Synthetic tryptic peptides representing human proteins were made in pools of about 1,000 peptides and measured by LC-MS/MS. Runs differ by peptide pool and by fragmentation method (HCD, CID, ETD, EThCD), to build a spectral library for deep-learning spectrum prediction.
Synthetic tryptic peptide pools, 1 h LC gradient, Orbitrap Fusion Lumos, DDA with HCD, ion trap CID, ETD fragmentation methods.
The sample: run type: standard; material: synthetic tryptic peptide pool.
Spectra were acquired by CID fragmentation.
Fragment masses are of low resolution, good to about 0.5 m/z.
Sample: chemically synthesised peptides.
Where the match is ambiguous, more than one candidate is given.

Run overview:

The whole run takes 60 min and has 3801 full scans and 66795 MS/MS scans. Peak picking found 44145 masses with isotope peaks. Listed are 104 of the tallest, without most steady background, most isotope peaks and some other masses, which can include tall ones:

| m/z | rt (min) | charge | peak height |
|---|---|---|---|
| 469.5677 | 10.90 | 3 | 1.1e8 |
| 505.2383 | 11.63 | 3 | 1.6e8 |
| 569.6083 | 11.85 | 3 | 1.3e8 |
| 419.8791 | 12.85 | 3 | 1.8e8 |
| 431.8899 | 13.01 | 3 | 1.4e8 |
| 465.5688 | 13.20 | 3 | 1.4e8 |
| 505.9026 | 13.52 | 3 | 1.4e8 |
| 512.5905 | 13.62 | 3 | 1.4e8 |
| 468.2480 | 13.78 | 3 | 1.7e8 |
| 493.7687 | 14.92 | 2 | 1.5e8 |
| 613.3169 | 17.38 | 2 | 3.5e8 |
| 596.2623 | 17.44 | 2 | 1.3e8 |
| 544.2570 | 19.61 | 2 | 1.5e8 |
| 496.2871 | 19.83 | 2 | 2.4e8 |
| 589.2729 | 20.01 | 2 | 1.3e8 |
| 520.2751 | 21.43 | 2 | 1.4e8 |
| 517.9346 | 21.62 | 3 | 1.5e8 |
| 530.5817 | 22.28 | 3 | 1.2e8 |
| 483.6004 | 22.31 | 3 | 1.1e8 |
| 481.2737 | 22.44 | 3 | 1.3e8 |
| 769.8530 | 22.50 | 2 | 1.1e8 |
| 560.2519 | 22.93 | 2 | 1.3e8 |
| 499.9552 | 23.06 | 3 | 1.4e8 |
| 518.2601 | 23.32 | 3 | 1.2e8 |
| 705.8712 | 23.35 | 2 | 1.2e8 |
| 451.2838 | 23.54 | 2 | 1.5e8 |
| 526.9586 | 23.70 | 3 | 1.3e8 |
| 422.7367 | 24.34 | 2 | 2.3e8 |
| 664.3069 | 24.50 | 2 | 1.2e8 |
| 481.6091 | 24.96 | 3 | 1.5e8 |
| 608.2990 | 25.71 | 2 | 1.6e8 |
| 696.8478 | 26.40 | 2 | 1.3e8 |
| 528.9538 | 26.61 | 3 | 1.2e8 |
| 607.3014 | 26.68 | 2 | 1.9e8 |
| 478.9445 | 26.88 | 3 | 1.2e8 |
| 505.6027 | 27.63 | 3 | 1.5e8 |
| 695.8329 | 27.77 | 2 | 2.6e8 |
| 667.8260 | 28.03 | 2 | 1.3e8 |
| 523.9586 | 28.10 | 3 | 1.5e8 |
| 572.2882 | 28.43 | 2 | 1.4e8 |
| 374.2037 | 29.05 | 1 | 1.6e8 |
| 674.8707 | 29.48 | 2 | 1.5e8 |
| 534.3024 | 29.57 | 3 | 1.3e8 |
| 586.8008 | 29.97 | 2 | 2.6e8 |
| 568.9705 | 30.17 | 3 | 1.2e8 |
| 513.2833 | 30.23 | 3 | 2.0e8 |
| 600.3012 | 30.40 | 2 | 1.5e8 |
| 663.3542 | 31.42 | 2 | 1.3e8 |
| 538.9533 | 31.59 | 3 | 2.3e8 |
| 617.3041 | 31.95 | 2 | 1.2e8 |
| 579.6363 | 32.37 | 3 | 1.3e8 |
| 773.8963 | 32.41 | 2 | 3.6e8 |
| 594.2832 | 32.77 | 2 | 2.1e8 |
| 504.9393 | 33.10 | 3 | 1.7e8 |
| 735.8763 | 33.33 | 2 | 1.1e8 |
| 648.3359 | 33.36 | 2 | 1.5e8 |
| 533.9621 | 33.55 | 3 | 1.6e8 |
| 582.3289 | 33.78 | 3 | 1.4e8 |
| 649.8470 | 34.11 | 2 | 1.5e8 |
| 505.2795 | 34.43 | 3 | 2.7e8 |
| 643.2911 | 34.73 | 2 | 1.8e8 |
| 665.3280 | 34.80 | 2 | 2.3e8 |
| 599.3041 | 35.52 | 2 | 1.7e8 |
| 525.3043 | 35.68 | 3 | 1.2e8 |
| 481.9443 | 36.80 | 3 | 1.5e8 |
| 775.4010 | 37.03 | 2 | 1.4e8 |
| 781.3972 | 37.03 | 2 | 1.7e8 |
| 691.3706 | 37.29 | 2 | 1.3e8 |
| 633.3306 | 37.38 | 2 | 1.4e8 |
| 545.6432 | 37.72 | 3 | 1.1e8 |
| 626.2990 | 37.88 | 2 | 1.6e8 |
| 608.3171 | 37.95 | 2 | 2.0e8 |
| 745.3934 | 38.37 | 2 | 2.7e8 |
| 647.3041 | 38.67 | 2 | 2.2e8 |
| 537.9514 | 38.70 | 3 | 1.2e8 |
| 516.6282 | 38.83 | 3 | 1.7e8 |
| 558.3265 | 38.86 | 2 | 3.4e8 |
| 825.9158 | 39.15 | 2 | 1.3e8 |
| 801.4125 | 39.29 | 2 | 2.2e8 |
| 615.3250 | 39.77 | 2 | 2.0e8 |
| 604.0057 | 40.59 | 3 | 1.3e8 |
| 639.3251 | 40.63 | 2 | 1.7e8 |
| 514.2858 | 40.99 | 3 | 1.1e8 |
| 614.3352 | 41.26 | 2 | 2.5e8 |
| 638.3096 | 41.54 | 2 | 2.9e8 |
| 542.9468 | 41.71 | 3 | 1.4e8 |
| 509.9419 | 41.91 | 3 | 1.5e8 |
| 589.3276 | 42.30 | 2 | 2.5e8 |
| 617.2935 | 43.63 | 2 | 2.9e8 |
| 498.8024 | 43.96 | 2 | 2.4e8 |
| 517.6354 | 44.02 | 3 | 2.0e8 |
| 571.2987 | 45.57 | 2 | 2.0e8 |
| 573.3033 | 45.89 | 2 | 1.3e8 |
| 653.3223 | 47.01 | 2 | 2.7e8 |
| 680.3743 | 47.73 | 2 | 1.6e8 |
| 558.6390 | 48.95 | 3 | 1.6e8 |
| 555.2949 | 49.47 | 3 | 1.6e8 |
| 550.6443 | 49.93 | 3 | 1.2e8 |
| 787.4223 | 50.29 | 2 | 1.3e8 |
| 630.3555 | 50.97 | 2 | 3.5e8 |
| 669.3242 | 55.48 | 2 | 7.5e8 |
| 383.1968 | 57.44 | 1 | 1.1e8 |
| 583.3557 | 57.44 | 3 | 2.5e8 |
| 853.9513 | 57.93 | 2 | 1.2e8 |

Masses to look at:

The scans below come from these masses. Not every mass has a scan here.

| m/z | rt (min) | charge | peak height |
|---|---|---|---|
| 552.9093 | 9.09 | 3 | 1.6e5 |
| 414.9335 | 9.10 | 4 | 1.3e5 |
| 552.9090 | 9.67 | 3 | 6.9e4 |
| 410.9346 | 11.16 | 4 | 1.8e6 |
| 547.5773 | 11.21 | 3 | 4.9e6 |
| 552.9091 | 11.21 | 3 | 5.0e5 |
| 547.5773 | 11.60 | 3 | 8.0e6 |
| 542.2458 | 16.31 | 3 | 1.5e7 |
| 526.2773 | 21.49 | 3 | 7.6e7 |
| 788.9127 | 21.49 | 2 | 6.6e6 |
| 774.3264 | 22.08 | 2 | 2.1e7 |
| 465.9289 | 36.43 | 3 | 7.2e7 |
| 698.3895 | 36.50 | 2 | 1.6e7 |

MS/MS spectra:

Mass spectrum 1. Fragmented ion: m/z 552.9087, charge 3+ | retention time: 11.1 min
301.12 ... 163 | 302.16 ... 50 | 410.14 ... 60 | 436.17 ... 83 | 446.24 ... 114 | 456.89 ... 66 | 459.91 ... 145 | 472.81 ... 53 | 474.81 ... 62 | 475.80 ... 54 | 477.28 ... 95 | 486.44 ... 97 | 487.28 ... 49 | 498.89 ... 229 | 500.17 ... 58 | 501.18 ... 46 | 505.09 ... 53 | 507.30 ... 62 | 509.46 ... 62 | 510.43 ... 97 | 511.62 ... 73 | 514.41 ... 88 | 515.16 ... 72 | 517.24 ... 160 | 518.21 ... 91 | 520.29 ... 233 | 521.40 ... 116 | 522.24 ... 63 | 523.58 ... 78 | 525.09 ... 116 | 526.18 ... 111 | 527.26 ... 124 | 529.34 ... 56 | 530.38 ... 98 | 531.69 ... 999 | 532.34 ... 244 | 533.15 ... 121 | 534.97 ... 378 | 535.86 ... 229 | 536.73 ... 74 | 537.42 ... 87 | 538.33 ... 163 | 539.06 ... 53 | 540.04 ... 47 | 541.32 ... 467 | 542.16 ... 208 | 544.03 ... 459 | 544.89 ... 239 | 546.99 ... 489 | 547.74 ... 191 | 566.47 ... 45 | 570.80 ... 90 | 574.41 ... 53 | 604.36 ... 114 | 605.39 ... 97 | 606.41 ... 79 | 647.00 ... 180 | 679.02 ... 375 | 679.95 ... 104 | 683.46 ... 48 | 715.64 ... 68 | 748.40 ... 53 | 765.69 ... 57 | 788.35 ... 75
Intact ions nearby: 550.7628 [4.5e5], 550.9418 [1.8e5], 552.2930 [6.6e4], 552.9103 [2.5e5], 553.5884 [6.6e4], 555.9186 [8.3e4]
Best match: YHM(+15.99)EM(+15.99)NSKSAPSSR, probable
Ion assignments:
546.99	precursor-H2O+++
679.02	y12++
301.12	b2
517.24	y5
527.26	b8++
604.36	y6
446.24	y4
570.80	b9++

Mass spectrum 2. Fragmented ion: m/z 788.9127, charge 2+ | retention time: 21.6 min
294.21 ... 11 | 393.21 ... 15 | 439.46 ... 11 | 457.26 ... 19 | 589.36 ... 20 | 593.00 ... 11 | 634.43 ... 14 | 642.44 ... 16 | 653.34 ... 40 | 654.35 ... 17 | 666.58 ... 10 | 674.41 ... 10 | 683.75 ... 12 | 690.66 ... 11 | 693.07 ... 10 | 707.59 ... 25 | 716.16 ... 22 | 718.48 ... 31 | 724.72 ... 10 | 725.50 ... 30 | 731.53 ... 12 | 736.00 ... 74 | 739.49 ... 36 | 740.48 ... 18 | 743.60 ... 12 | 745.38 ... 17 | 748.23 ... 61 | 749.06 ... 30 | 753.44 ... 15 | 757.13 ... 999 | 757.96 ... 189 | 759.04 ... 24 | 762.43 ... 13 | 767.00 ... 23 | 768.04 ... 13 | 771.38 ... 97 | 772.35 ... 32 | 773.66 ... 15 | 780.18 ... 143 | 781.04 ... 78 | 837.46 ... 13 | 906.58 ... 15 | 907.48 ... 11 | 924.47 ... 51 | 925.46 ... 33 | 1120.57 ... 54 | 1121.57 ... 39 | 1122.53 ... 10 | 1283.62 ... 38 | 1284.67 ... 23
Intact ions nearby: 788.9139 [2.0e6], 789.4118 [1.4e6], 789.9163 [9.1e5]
Best match: VPLERNAGSPVYM(+15.99)K, confident
Ion assignments:
924.47	b9
653.34	y5
1283.62	b12
739.49	y13++
925.46	b9 isotope
1284.67	b12 isotope
654.35	y5 isotope
837.46	b8

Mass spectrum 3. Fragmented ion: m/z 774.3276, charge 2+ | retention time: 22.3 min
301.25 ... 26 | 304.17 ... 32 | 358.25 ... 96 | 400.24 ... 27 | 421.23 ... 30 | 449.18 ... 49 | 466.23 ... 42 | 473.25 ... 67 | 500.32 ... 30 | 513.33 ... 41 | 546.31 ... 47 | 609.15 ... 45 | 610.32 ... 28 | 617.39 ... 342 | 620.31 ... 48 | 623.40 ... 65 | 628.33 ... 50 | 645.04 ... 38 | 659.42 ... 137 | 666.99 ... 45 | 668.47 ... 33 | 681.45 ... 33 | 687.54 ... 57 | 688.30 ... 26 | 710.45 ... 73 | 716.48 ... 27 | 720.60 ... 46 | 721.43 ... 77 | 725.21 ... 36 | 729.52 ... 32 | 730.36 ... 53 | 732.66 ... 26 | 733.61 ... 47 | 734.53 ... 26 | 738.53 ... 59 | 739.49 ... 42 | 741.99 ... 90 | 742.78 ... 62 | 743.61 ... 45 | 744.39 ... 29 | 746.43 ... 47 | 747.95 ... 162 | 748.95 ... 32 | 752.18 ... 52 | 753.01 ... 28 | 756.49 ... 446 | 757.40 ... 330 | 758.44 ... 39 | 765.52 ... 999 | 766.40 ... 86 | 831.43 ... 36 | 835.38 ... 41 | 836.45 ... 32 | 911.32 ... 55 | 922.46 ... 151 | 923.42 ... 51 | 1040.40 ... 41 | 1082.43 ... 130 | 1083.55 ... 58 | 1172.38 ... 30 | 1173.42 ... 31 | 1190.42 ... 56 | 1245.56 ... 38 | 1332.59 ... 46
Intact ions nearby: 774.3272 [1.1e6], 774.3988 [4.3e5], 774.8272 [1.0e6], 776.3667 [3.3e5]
Best match: QSSYC(+57.02)SNTFDGPGK, confident
Ion assignments:
765.52	precursor-H2O++
922.46	y9
1082.43	y10
358.25	y4
721.43	y7
710.45	y13++
473.25	y5
623.40	y11++
1083.55	y10 isotope
1190.42	b10
911.32	b8-NH3
923.42	y9 isotope
449.18	b4-NH3
620.31	y6
1332.59	y12
609.15	b5-NH3
466.23	b4
835.38	y8
1245.56	y11
1173.42	b10-NH3
1172.38	b10-H2O
301.25	y3

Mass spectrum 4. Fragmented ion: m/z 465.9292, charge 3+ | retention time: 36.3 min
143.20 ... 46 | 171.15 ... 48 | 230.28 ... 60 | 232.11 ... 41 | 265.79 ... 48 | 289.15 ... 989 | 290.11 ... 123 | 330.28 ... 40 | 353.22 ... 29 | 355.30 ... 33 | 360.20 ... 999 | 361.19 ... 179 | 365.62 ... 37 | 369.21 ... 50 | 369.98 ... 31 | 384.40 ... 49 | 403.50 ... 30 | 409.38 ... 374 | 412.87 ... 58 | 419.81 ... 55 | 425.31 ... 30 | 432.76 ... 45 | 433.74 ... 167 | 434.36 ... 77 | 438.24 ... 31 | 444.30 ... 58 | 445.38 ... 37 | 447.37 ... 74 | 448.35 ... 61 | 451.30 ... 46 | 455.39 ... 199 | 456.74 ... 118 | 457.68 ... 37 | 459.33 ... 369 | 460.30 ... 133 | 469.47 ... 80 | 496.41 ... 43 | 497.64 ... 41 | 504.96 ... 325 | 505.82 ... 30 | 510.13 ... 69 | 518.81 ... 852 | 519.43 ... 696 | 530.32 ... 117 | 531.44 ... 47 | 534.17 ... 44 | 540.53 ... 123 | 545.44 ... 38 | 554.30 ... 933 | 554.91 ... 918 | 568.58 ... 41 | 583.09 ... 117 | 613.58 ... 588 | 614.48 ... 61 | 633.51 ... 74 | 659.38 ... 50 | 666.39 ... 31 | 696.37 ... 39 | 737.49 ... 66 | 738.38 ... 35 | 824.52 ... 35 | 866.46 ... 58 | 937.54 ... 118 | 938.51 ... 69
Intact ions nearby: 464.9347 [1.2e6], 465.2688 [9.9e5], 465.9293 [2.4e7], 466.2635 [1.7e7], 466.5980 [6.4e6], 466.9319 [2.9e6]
Best match: GLPRELAEAVAGGR, confident
Ion assignments:
360.20	y4
289.15	y3
554.30	b11++
518.81	b10++
613.58	y12++
409.38	y12+++
459.33	y5
361.19	y4 isotope
433.74	b8++
460.30	y5 isotope
937.54	b9
583.09	b12++
530.32	y6
469.47	b9++
938.51	b9 isotope
737.49	b7
866.46	b8
659.38	y7
369.21	b7++
171.15	b2
531.44	y6 isotope
143.20	a2
232.11	y2
330.28	y7++
738.38	b7 isotope
666.39	b6

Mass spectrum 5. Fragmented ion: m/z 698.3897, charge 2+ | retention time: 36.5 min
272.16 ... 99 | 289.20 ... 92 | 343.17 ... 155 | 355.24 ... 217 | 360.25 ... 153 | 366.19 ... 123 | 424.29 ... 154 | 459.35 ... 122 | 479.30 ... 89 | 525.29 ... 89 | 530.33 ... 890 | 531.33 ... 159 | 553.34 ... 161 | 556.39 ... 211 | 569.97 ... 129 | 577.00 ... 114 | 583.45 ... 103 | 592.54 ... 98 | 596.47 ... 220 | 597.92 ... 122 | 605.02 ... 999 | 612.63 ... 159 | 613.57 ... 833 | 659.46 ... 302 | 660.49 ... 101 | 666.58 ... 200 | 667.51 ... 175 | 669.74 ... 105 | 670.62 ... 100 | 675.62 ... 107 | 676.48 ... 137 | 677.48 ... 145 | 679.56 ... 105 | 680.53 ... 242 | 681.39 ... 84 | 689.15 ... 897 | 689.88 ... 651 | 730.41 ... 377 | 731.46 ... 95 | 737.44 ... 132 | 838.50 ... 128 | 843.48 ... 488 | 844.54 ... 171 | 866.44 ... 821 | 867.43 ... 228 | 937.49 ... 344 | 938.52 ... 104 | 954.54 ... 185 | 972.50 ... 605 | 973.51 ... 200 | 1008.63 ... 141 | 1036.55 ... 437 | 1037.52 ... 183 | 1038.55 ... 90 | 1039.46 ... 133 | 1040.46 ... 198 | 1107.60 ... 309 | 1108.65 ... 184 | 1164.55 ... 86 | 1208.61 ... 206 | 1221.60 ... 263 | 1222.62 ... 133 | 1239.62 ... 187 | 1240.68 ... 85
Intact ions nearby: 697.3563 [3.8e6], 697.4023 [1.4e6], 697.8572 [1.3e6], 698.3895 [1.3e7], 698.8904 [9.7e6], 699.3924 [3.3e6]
The same neutral mass as scan 4, at another charge and at about the same time. Shared peaks include that scan's b8, b9, y3, y4, y5, y6, y7 and y12++.
Best match: GLPRELAEAVAGGR, confident
Ion assignments:
689.15	precursor-H2O++
530.33	y6
613.57	y12++
866.44	b8
972.50	y10
843.48	y9
1036.55	b10
730.41	y8
937.49	b9
1107.60	b11
659.46	y7
1221.60	b13
867.43	b8 isotope
1208.61	y12-NH3
973.51	y10 isotope
954.54	y10-H2O
1108.65	b11 isotope
1037.52	b10 isotope
844.54	y9 isotope
553.34	b5
531.33	y6 isotope
343.17	y4-NH3
424.29	b4
360.25	y4
1008.63	a10
1222.62	b13 isotope
737.44	b7
838.50	a8
459.35	y5
938.52	b9 isotope
660.49	y7 isotope
272.16	y3-NH3
731.46	y8 isotope
289.20	y3
525.29	a5
1164.55	b12

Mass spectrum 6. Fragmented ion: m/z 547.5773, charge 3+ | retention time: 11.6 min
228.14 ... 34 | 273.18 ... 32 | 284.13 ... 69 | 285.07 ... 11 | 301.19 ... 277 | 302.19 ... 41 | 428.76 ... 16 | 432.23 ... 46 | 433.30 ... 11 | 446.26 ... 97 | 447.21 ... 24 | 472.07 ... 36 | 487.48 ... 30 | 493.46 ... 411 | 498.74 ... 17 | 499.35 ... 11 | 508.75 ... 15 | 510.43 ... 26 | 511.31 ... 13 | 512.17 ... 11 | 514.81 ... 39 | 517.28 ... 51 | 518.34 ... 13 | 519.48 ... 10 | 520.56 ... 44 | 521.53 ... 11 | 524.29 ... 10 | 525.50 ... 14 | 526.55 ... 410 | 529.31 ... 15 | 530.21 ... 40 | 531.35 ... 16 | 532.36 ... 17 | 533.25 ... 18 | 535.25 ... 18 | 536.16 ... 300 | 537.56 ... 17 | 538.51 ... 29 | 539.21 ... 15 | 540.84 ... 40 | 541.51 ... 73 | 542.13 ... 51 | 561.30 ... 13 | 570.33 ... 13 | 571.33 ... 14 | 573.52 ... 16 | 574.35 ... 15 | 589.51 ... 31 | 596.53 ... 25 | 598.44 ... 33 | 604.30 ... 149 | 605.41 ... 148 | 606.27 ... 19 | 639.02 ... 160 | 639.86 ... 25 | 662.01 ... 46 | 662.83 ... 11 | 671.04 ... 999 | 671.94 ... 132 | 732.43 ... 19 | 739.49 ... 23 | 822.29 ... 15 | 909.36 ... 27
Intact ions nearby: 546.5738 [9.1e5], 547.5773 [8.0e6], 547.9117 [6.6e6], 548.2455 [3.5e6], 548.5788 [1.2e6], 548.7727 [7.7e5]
Against scan 1, this peptide measures about 15.99 Da lighter. The peaks in common include scan 1's b2, y4, y5 and y6. Shifted by that mass, divided by the ion's charge: that scan's y12++ to 671.04.
Best match: YHMEM(+15.99)NSKSAPSSR, confident
Ion assignments:
671.04	y12++
493.46	y13+++
301.19	b2
604.30	y6
446.26	y4
517.28	y5
432.23	b3
540.84	y10++
598.44	b10++
273.18	a2
909.36	b7
447.21	y4 isotope
739.49	y13++
518.34	y5 isotope
433.30	b3 isotope

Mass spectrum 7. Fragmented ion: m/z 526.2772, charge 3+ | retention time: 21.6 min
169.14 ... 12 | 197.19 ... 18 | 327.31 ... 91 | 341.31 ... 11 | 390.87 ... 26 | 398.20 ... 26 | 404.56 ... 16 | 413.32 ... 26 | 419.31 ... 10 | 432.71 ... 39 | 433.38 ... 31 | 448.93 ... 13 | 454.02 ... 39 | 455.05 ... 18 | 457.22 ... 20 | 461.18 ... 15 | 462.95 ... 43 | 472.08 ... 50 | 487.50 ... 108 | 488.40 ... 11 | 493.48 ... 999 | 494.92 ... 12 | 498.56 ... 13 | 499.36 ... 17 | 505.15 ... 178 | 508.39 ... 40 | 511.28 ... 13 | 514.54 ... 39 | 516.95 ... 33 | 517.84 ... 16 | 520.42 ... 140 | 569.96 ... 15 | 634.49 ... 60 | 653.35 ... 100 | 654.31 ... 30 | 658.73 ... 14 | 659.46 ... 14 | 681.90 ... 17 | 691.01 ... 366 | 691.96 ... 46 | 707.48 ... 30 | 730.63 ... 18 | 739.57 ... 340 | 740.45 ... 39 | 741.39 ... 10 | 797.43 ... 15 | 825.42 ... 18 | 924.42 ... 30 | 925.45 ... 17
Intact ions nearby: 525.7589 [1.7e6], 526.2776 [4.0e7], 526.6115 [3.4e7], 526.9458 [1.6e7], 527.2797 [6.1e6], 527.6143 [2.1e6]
The same neutral mass as scan 2, in a different charge state and at about the same time. Recurring here: that scan's b9, y5 and y13++.
Best match: VPLERNAGSPVYM(+15.99)K, confident
Ion assignments:
493.48	y13+++
691.01	y12++
739.57	y13++
520.42	precursor-H2O+++
487.50	y13-H2O+++
653.35	y5
327.31	y5++
634.49	y11++
462.95	b9++
654.31	y5 isotope
924.42	b9
925.45	b9 isotope

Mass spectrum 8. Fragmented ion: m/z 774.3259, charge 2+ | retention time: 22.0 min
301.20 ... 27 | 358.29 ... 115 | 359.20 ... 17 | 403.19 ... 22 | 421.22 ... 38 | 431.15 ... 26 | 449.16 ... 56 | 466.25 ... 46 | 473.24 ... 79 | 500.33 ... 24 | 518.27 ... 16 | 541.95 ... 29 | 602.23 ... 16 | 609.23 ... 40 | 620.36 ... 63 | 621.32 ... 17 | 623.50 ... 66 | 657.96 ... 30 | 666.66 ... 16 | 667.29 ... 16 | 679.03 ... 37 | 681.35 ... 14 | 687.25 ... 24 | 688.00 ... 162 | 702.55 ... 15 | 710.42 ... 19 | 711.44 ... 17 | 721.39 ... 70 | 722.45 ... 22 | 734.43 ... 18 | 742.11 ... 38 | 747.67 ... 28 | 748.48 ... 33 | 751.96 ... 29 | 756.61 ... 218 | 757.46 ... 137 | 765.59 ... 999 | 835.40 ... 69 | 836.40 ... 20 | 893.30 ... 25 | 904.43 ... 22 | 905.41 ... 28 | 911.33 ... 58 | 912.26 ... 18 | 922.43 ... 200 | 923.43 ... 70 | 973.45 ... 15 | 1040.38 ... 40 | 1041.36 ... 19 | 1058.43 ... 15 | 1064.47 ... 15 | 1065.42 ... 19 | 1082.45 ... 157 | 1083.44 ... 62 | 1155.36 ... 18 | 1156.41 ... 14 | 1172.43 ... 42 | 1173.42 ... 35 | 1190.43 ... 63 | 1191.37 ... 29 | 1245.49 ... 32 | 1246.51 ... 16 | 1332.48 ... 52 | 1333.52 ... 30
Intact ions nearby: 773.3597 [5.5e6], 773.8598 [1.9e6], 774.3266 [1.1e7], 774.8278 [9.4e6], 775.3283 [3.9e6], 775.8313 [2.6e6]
Same precursor as scan 3 and at about the same time. The peaks in common include that scan's y6, y7, y8, y9, y10, y11, y11++ and y12.
Best match: QSSYC(+57.02)SNTFDGPGK, confident
Ion assignments:
765.59	precursor-H2O++
922.43	y9
1082.45	y10
358.29	y4
473.24	y5
721.39	y7
923.43	y9 isotope
835.40	y8
623.50	y11++
1190.43	b10
620.36	y6
1083.44	y10 isotope
911.33	b8-NH3
449.16	b4-NH3
1332.48	y12
466.25	b4
1172.43	b10-H2O
609.23	b5-NH3
1245.49	y11
1333.52	y12 isotope
541.95	y10++
1191.37	b10 isotope
905.41	y9-NH3
301.20	y3
904.43	y9-H2O
722.45	y7 isotope
836.40	y8 isotope
912.26	b8-NH3 isotope
359.20	y4 isotope
621.32	y6 isotope
1246.51	y11 isotope
1064.47	y10-H2O

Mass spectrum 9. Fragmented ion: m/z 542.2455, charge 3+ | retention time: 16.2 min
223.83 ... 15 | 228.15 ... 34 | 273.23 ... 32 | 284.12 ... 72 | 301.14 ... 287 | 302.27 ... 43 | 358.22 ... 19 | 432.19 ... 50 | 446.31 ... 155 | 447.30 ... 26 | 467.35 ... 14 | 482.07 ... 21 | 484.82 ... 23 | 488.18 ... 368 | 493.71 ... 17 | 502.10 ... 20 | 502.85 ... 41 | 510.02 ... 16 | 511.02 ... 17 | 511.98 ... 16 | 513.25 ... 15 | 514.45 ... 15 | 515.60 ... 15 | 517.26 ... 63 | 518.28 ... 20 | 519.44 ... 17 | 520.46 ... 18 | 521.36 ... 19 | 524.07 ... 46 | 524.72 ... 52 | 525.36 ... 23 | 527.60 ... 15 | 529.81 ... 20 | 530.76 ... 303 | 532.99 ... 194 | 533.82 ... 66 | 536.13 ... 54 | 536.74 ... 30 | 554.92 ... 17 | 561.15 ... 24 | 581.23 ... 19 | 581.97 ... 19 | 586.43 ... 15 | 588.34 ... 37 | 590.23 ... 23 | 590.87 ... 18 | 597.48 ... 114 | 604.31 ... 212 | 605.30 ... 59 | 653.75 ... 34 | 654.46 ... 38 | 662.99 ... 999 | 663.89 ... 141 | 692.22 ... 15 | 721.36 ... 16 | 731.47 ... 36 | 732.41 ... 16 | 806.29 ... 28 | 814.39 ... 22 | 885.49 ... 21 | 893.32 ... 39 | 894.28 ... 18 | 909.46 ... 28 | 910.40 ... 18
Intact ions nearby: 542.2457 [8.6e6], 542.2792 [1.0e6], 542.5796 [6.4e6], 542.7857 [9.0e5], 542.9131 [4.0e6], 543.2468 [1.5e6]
Compared with scan 6, the neutral mass is about 16.00 Da lighter. Shared peaks include that scan's b2, b3, y4, y5 and y6. Shifted by that mass, divided by the ion's charge: scan 6's b7 to 893.32, b10++ to 590.23, y10++ to 532.99, y12++ to 662.99, y13++ to 731.47.
Best match: YHMEMNSKSAPSSR, confident
Ion assignments:
662.99	y12++
488.18	y13+++
301.14	b2
604.31	y6
532.99	y10++
446.31	y4
597.48	y11++
517.26	y5
605.30	y6 isotope
432.19	b3
893.32	b7
731.47	y13++
273.23	a2
806.29	b6
561.15	b4
590.23	b10++
518.28	y5 isotope
894.28	b7 isotope

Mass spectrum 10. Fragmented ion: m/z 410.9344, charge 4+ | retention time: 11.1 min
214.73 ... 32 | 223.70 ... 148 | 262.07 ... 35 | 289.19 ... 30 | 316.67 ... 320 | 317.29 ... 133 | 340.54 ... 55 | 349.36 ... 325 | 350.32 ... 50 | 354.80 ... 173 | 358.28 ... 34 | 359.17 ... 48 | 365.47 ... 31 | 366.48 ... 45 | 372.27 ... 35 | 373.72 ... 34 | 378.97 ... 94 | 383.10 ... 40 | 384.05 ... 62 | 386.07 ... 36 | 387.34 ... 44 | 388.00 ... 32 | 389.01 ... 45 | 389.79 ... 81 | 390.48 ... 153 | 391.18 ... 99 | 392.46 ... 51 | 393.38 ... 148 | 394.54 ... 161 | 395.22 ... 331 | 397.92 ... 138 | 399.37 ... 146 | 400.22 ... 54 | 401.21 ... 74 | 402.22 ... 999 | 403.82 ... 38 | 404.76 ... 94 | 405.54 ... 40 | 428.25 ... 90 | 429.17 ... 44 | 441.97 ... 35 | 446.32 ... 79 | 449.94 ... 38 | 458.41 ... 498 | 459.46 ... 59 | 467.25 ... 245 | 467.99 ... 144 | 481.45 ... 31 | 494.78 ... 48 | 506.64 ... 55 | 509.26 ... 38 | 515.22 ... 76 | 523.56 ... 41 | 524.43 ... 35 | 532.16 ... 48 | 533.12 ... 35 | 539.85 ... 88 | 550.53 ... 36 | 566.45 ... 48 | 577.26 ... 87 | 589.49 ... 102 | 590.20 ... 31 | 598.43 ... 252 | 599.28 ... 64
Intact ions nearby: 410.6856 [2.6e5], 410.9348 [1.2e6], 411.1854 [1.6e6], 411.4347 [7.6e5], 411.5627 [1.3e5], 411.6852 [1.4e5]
Best match: YHM(+15.99)EMNSKSAPSSR, likely; else YHMEM(+15.99)NSKSAPSSR, unlikely
The site of the modification is ambiguous.
Ion assignments (top candidate):
349.36	y3
598.43	b10++
467.25	y9++
354.80	b5++
223.70	y4++
428.25	y4-H2O
577.26	b4
350.32	y3 isotope

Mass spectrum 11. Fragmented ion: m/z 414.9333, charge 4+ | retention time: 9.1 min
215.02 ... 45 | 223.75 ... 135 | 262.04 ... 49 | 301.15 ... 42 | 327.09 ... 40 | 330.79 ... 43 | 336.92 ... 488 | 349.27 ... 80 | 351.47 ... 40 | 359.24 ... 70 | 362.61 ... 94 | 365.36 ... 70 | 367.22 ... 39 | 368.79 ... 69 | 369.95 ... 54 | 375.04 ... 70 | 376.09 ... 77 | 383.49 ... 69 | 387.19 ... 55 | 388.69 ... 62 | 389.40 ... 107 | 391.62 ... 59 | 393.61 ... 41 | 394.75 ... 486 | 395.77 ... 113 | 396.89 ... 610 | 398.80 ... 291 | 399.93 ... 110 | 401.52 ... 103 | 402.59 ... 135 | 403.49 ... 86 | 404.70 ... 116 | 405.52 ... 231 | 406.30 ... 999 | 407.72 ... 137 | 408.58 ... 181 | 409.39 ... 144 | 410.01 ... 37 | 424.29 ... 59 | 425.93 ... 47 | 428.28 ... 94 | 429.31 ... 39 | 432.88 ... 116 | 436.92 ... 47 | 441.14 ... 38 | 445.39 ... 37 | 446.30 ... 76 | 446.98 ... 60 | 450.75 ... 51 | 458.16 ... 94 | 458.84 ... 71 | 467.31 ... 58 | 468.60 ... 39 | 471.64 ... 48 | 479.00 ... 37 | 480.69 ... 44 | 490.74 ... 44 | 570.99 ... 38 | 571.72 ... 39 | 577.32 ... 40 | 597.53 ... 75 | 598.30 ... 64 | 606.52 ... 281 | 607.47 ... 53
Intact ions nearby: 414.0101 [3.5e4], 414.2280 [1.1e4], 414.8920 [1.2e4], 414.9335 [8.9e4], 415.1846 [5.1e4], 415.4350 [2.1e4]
Compared with scan 6, the neutral mass is about 15.99 Da heavier. The peaks in common include scan 6's b2 and y4. Moved by the same mass, divided by the ion's charge: scan 6's b10++ to 606.52.
Best match: YHM(+15.99)EM(+15.99)NSKSAPSSR, confident
Ion assignments:
606.52	b10++
223.75	y4++
404.70	b10+++
428.28	y4-H2O
362.61	b5++
349.27	y3
446.30	y4
301.15	b2
577.32	b4

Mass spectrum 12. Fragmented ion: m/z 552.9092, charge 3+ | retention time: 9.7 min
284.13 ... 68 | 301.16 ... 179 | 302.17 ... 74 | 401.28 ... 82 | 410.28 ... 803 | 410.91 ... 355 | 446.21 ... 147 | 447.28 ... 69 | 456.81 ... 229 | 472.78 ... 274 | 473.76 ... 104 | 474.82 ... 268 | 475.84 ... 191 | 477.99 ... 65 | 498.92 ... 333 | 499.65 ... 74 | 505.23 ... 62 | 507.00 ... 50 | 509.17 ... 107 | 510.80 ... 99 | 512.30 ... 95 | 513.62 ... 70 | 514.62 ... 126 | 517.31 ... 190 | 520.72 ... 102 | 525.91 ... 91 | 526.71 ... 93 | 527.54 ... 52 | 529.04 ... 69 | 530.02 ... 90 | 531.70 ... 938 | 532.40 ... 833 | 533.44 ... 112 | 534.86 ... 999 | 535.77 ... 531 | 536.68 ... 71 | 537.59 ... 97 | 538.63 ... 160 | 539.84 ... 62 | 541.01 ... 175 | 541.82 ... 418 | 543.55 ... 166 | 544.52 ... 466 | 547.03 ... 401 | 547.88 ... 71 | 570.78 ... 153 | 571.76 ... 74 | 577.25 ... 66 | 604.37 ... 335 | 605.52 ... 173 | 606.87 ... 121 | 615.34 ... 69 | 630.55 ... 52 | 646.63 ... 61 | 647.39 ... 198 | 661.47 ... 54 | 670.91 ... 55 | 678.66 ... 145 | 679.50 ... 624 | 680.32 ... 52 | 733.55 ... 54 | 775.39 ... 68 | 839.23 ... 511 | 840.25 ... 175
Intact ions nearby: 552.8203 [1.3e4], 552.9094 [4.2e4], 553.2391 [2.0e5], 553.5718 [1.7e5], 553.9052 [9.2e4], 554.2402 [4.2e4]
The same precursor as scan 1. The peaks in common include that scan's b2, b9++, y4, y5 and y6.
Best match: YHM(+15.99)EM(+15.99)NSKSAPSSR, confident
Ion assignments:
410.28	y8++
547.03	precursor-H2O+++
604.37	y6
498.92	y13+++
517.31	y5
301.16	b2
541.01	y10++
570.78	b9++
446.21	y4
577.25	b4

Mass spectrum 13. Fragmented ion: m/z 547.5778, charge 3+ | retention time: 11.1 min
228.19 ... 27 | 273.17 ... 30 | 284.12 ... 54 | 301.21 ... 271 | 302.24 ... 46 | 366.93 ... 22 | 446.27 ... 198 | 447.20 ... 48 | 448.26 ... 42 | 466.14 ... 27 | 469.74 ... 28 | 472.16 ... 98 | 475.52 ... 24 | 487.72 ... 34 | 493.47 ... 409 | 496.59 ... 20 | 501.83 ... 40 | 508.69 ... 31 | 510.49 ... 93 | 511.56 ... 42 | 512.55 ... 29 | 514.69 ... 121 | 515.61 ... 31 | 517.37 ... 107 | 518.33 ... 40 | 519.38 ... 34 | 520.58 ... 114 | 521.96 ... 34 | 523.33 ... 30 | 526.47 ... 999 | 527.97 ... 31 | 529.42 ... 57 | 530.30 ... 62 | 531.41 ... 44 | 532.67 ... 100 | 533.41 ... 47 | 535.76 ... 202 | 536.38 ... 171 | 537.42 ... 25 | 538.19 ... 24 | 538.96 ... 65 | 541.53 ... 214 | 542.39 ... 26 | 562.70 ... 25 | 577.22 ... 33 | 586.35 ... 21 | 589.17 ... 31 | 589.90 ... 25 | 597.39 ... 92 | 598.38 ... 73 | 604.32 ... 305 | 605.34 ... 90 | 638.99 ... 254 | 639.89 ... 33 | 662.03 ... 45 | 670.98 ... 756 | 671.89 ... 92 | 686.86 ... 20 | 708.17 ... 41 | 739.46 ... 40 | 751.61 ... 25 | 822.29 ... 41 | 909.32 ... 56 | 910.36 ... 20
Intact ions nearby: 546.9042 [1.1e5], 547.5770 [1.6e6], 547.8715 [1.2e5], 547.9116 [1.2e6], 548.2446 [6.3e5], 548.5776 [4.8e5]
Same precursor as scan 6. A modification may sit on another residue here, which would move the fragments between the two sites. Recurring here: scan 6's b2, b7, y4, y5, y6, y12++, y13++ and y13+++.
Best match: YHM(+15.99)EMNSKSAPSSR, confident
Ion assignments:
670.98	y12++
493.47	y13+++
604.32	y6
301.21	b2
541.53	precursor-H2O+++
446.27	y4
517.37	y5
532.67	y10++
510.49	b8-H2O++
597.39	y11++
605.34	y6 isotope
909.32	b7
447.20	y4 isotope
822.29	b6
518.33	y5 isotope
739.46	y13++
577.22	b4
273.17	a2
366.93	y7++
586.35	y6-H2O
910.36	b7 isotope

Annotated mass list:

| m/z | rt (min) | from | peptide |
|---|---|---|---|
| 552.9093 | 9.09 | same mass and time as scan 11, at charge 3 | YHM(+15.99)EM(+15.99)NSKSAPSSR |
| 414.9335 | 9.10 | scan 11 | YHM(+15.99)EM(+15.99)NSKSAPSSR |
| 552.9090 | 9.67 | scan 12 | YHM(+15.99)EM(+15.99)NSKSAPSSR |
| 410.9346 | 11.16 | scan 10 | YHM(+15.99)EMNSKSAPSSR (site uncertain) |
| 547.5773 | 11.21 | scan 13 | YHM(+15.99)EMNSKSAPSSR |
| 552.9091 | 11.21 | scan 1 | YHM(+15.99)EM(+15.99)NSKSAPSSR |
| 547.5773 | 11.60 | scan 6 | YHMEM(+15.99)NSKSAPSSR |
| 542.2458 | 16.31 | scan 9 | YHMEMNSKSAPSSR |
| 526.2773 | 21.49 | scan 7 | VPLERNAGSPVYM(+15.99)K |
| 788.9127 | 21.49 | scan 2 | VPLERNAGSPVYM(+15.99)K |
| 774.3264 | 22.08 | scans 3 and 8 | QSSYC(+57.02)SNTFDGPGK |
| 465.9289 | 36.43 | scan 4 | GLPRELAEAVAGGR |
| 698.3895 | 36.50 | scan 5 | GLPRELAEAVAGGR |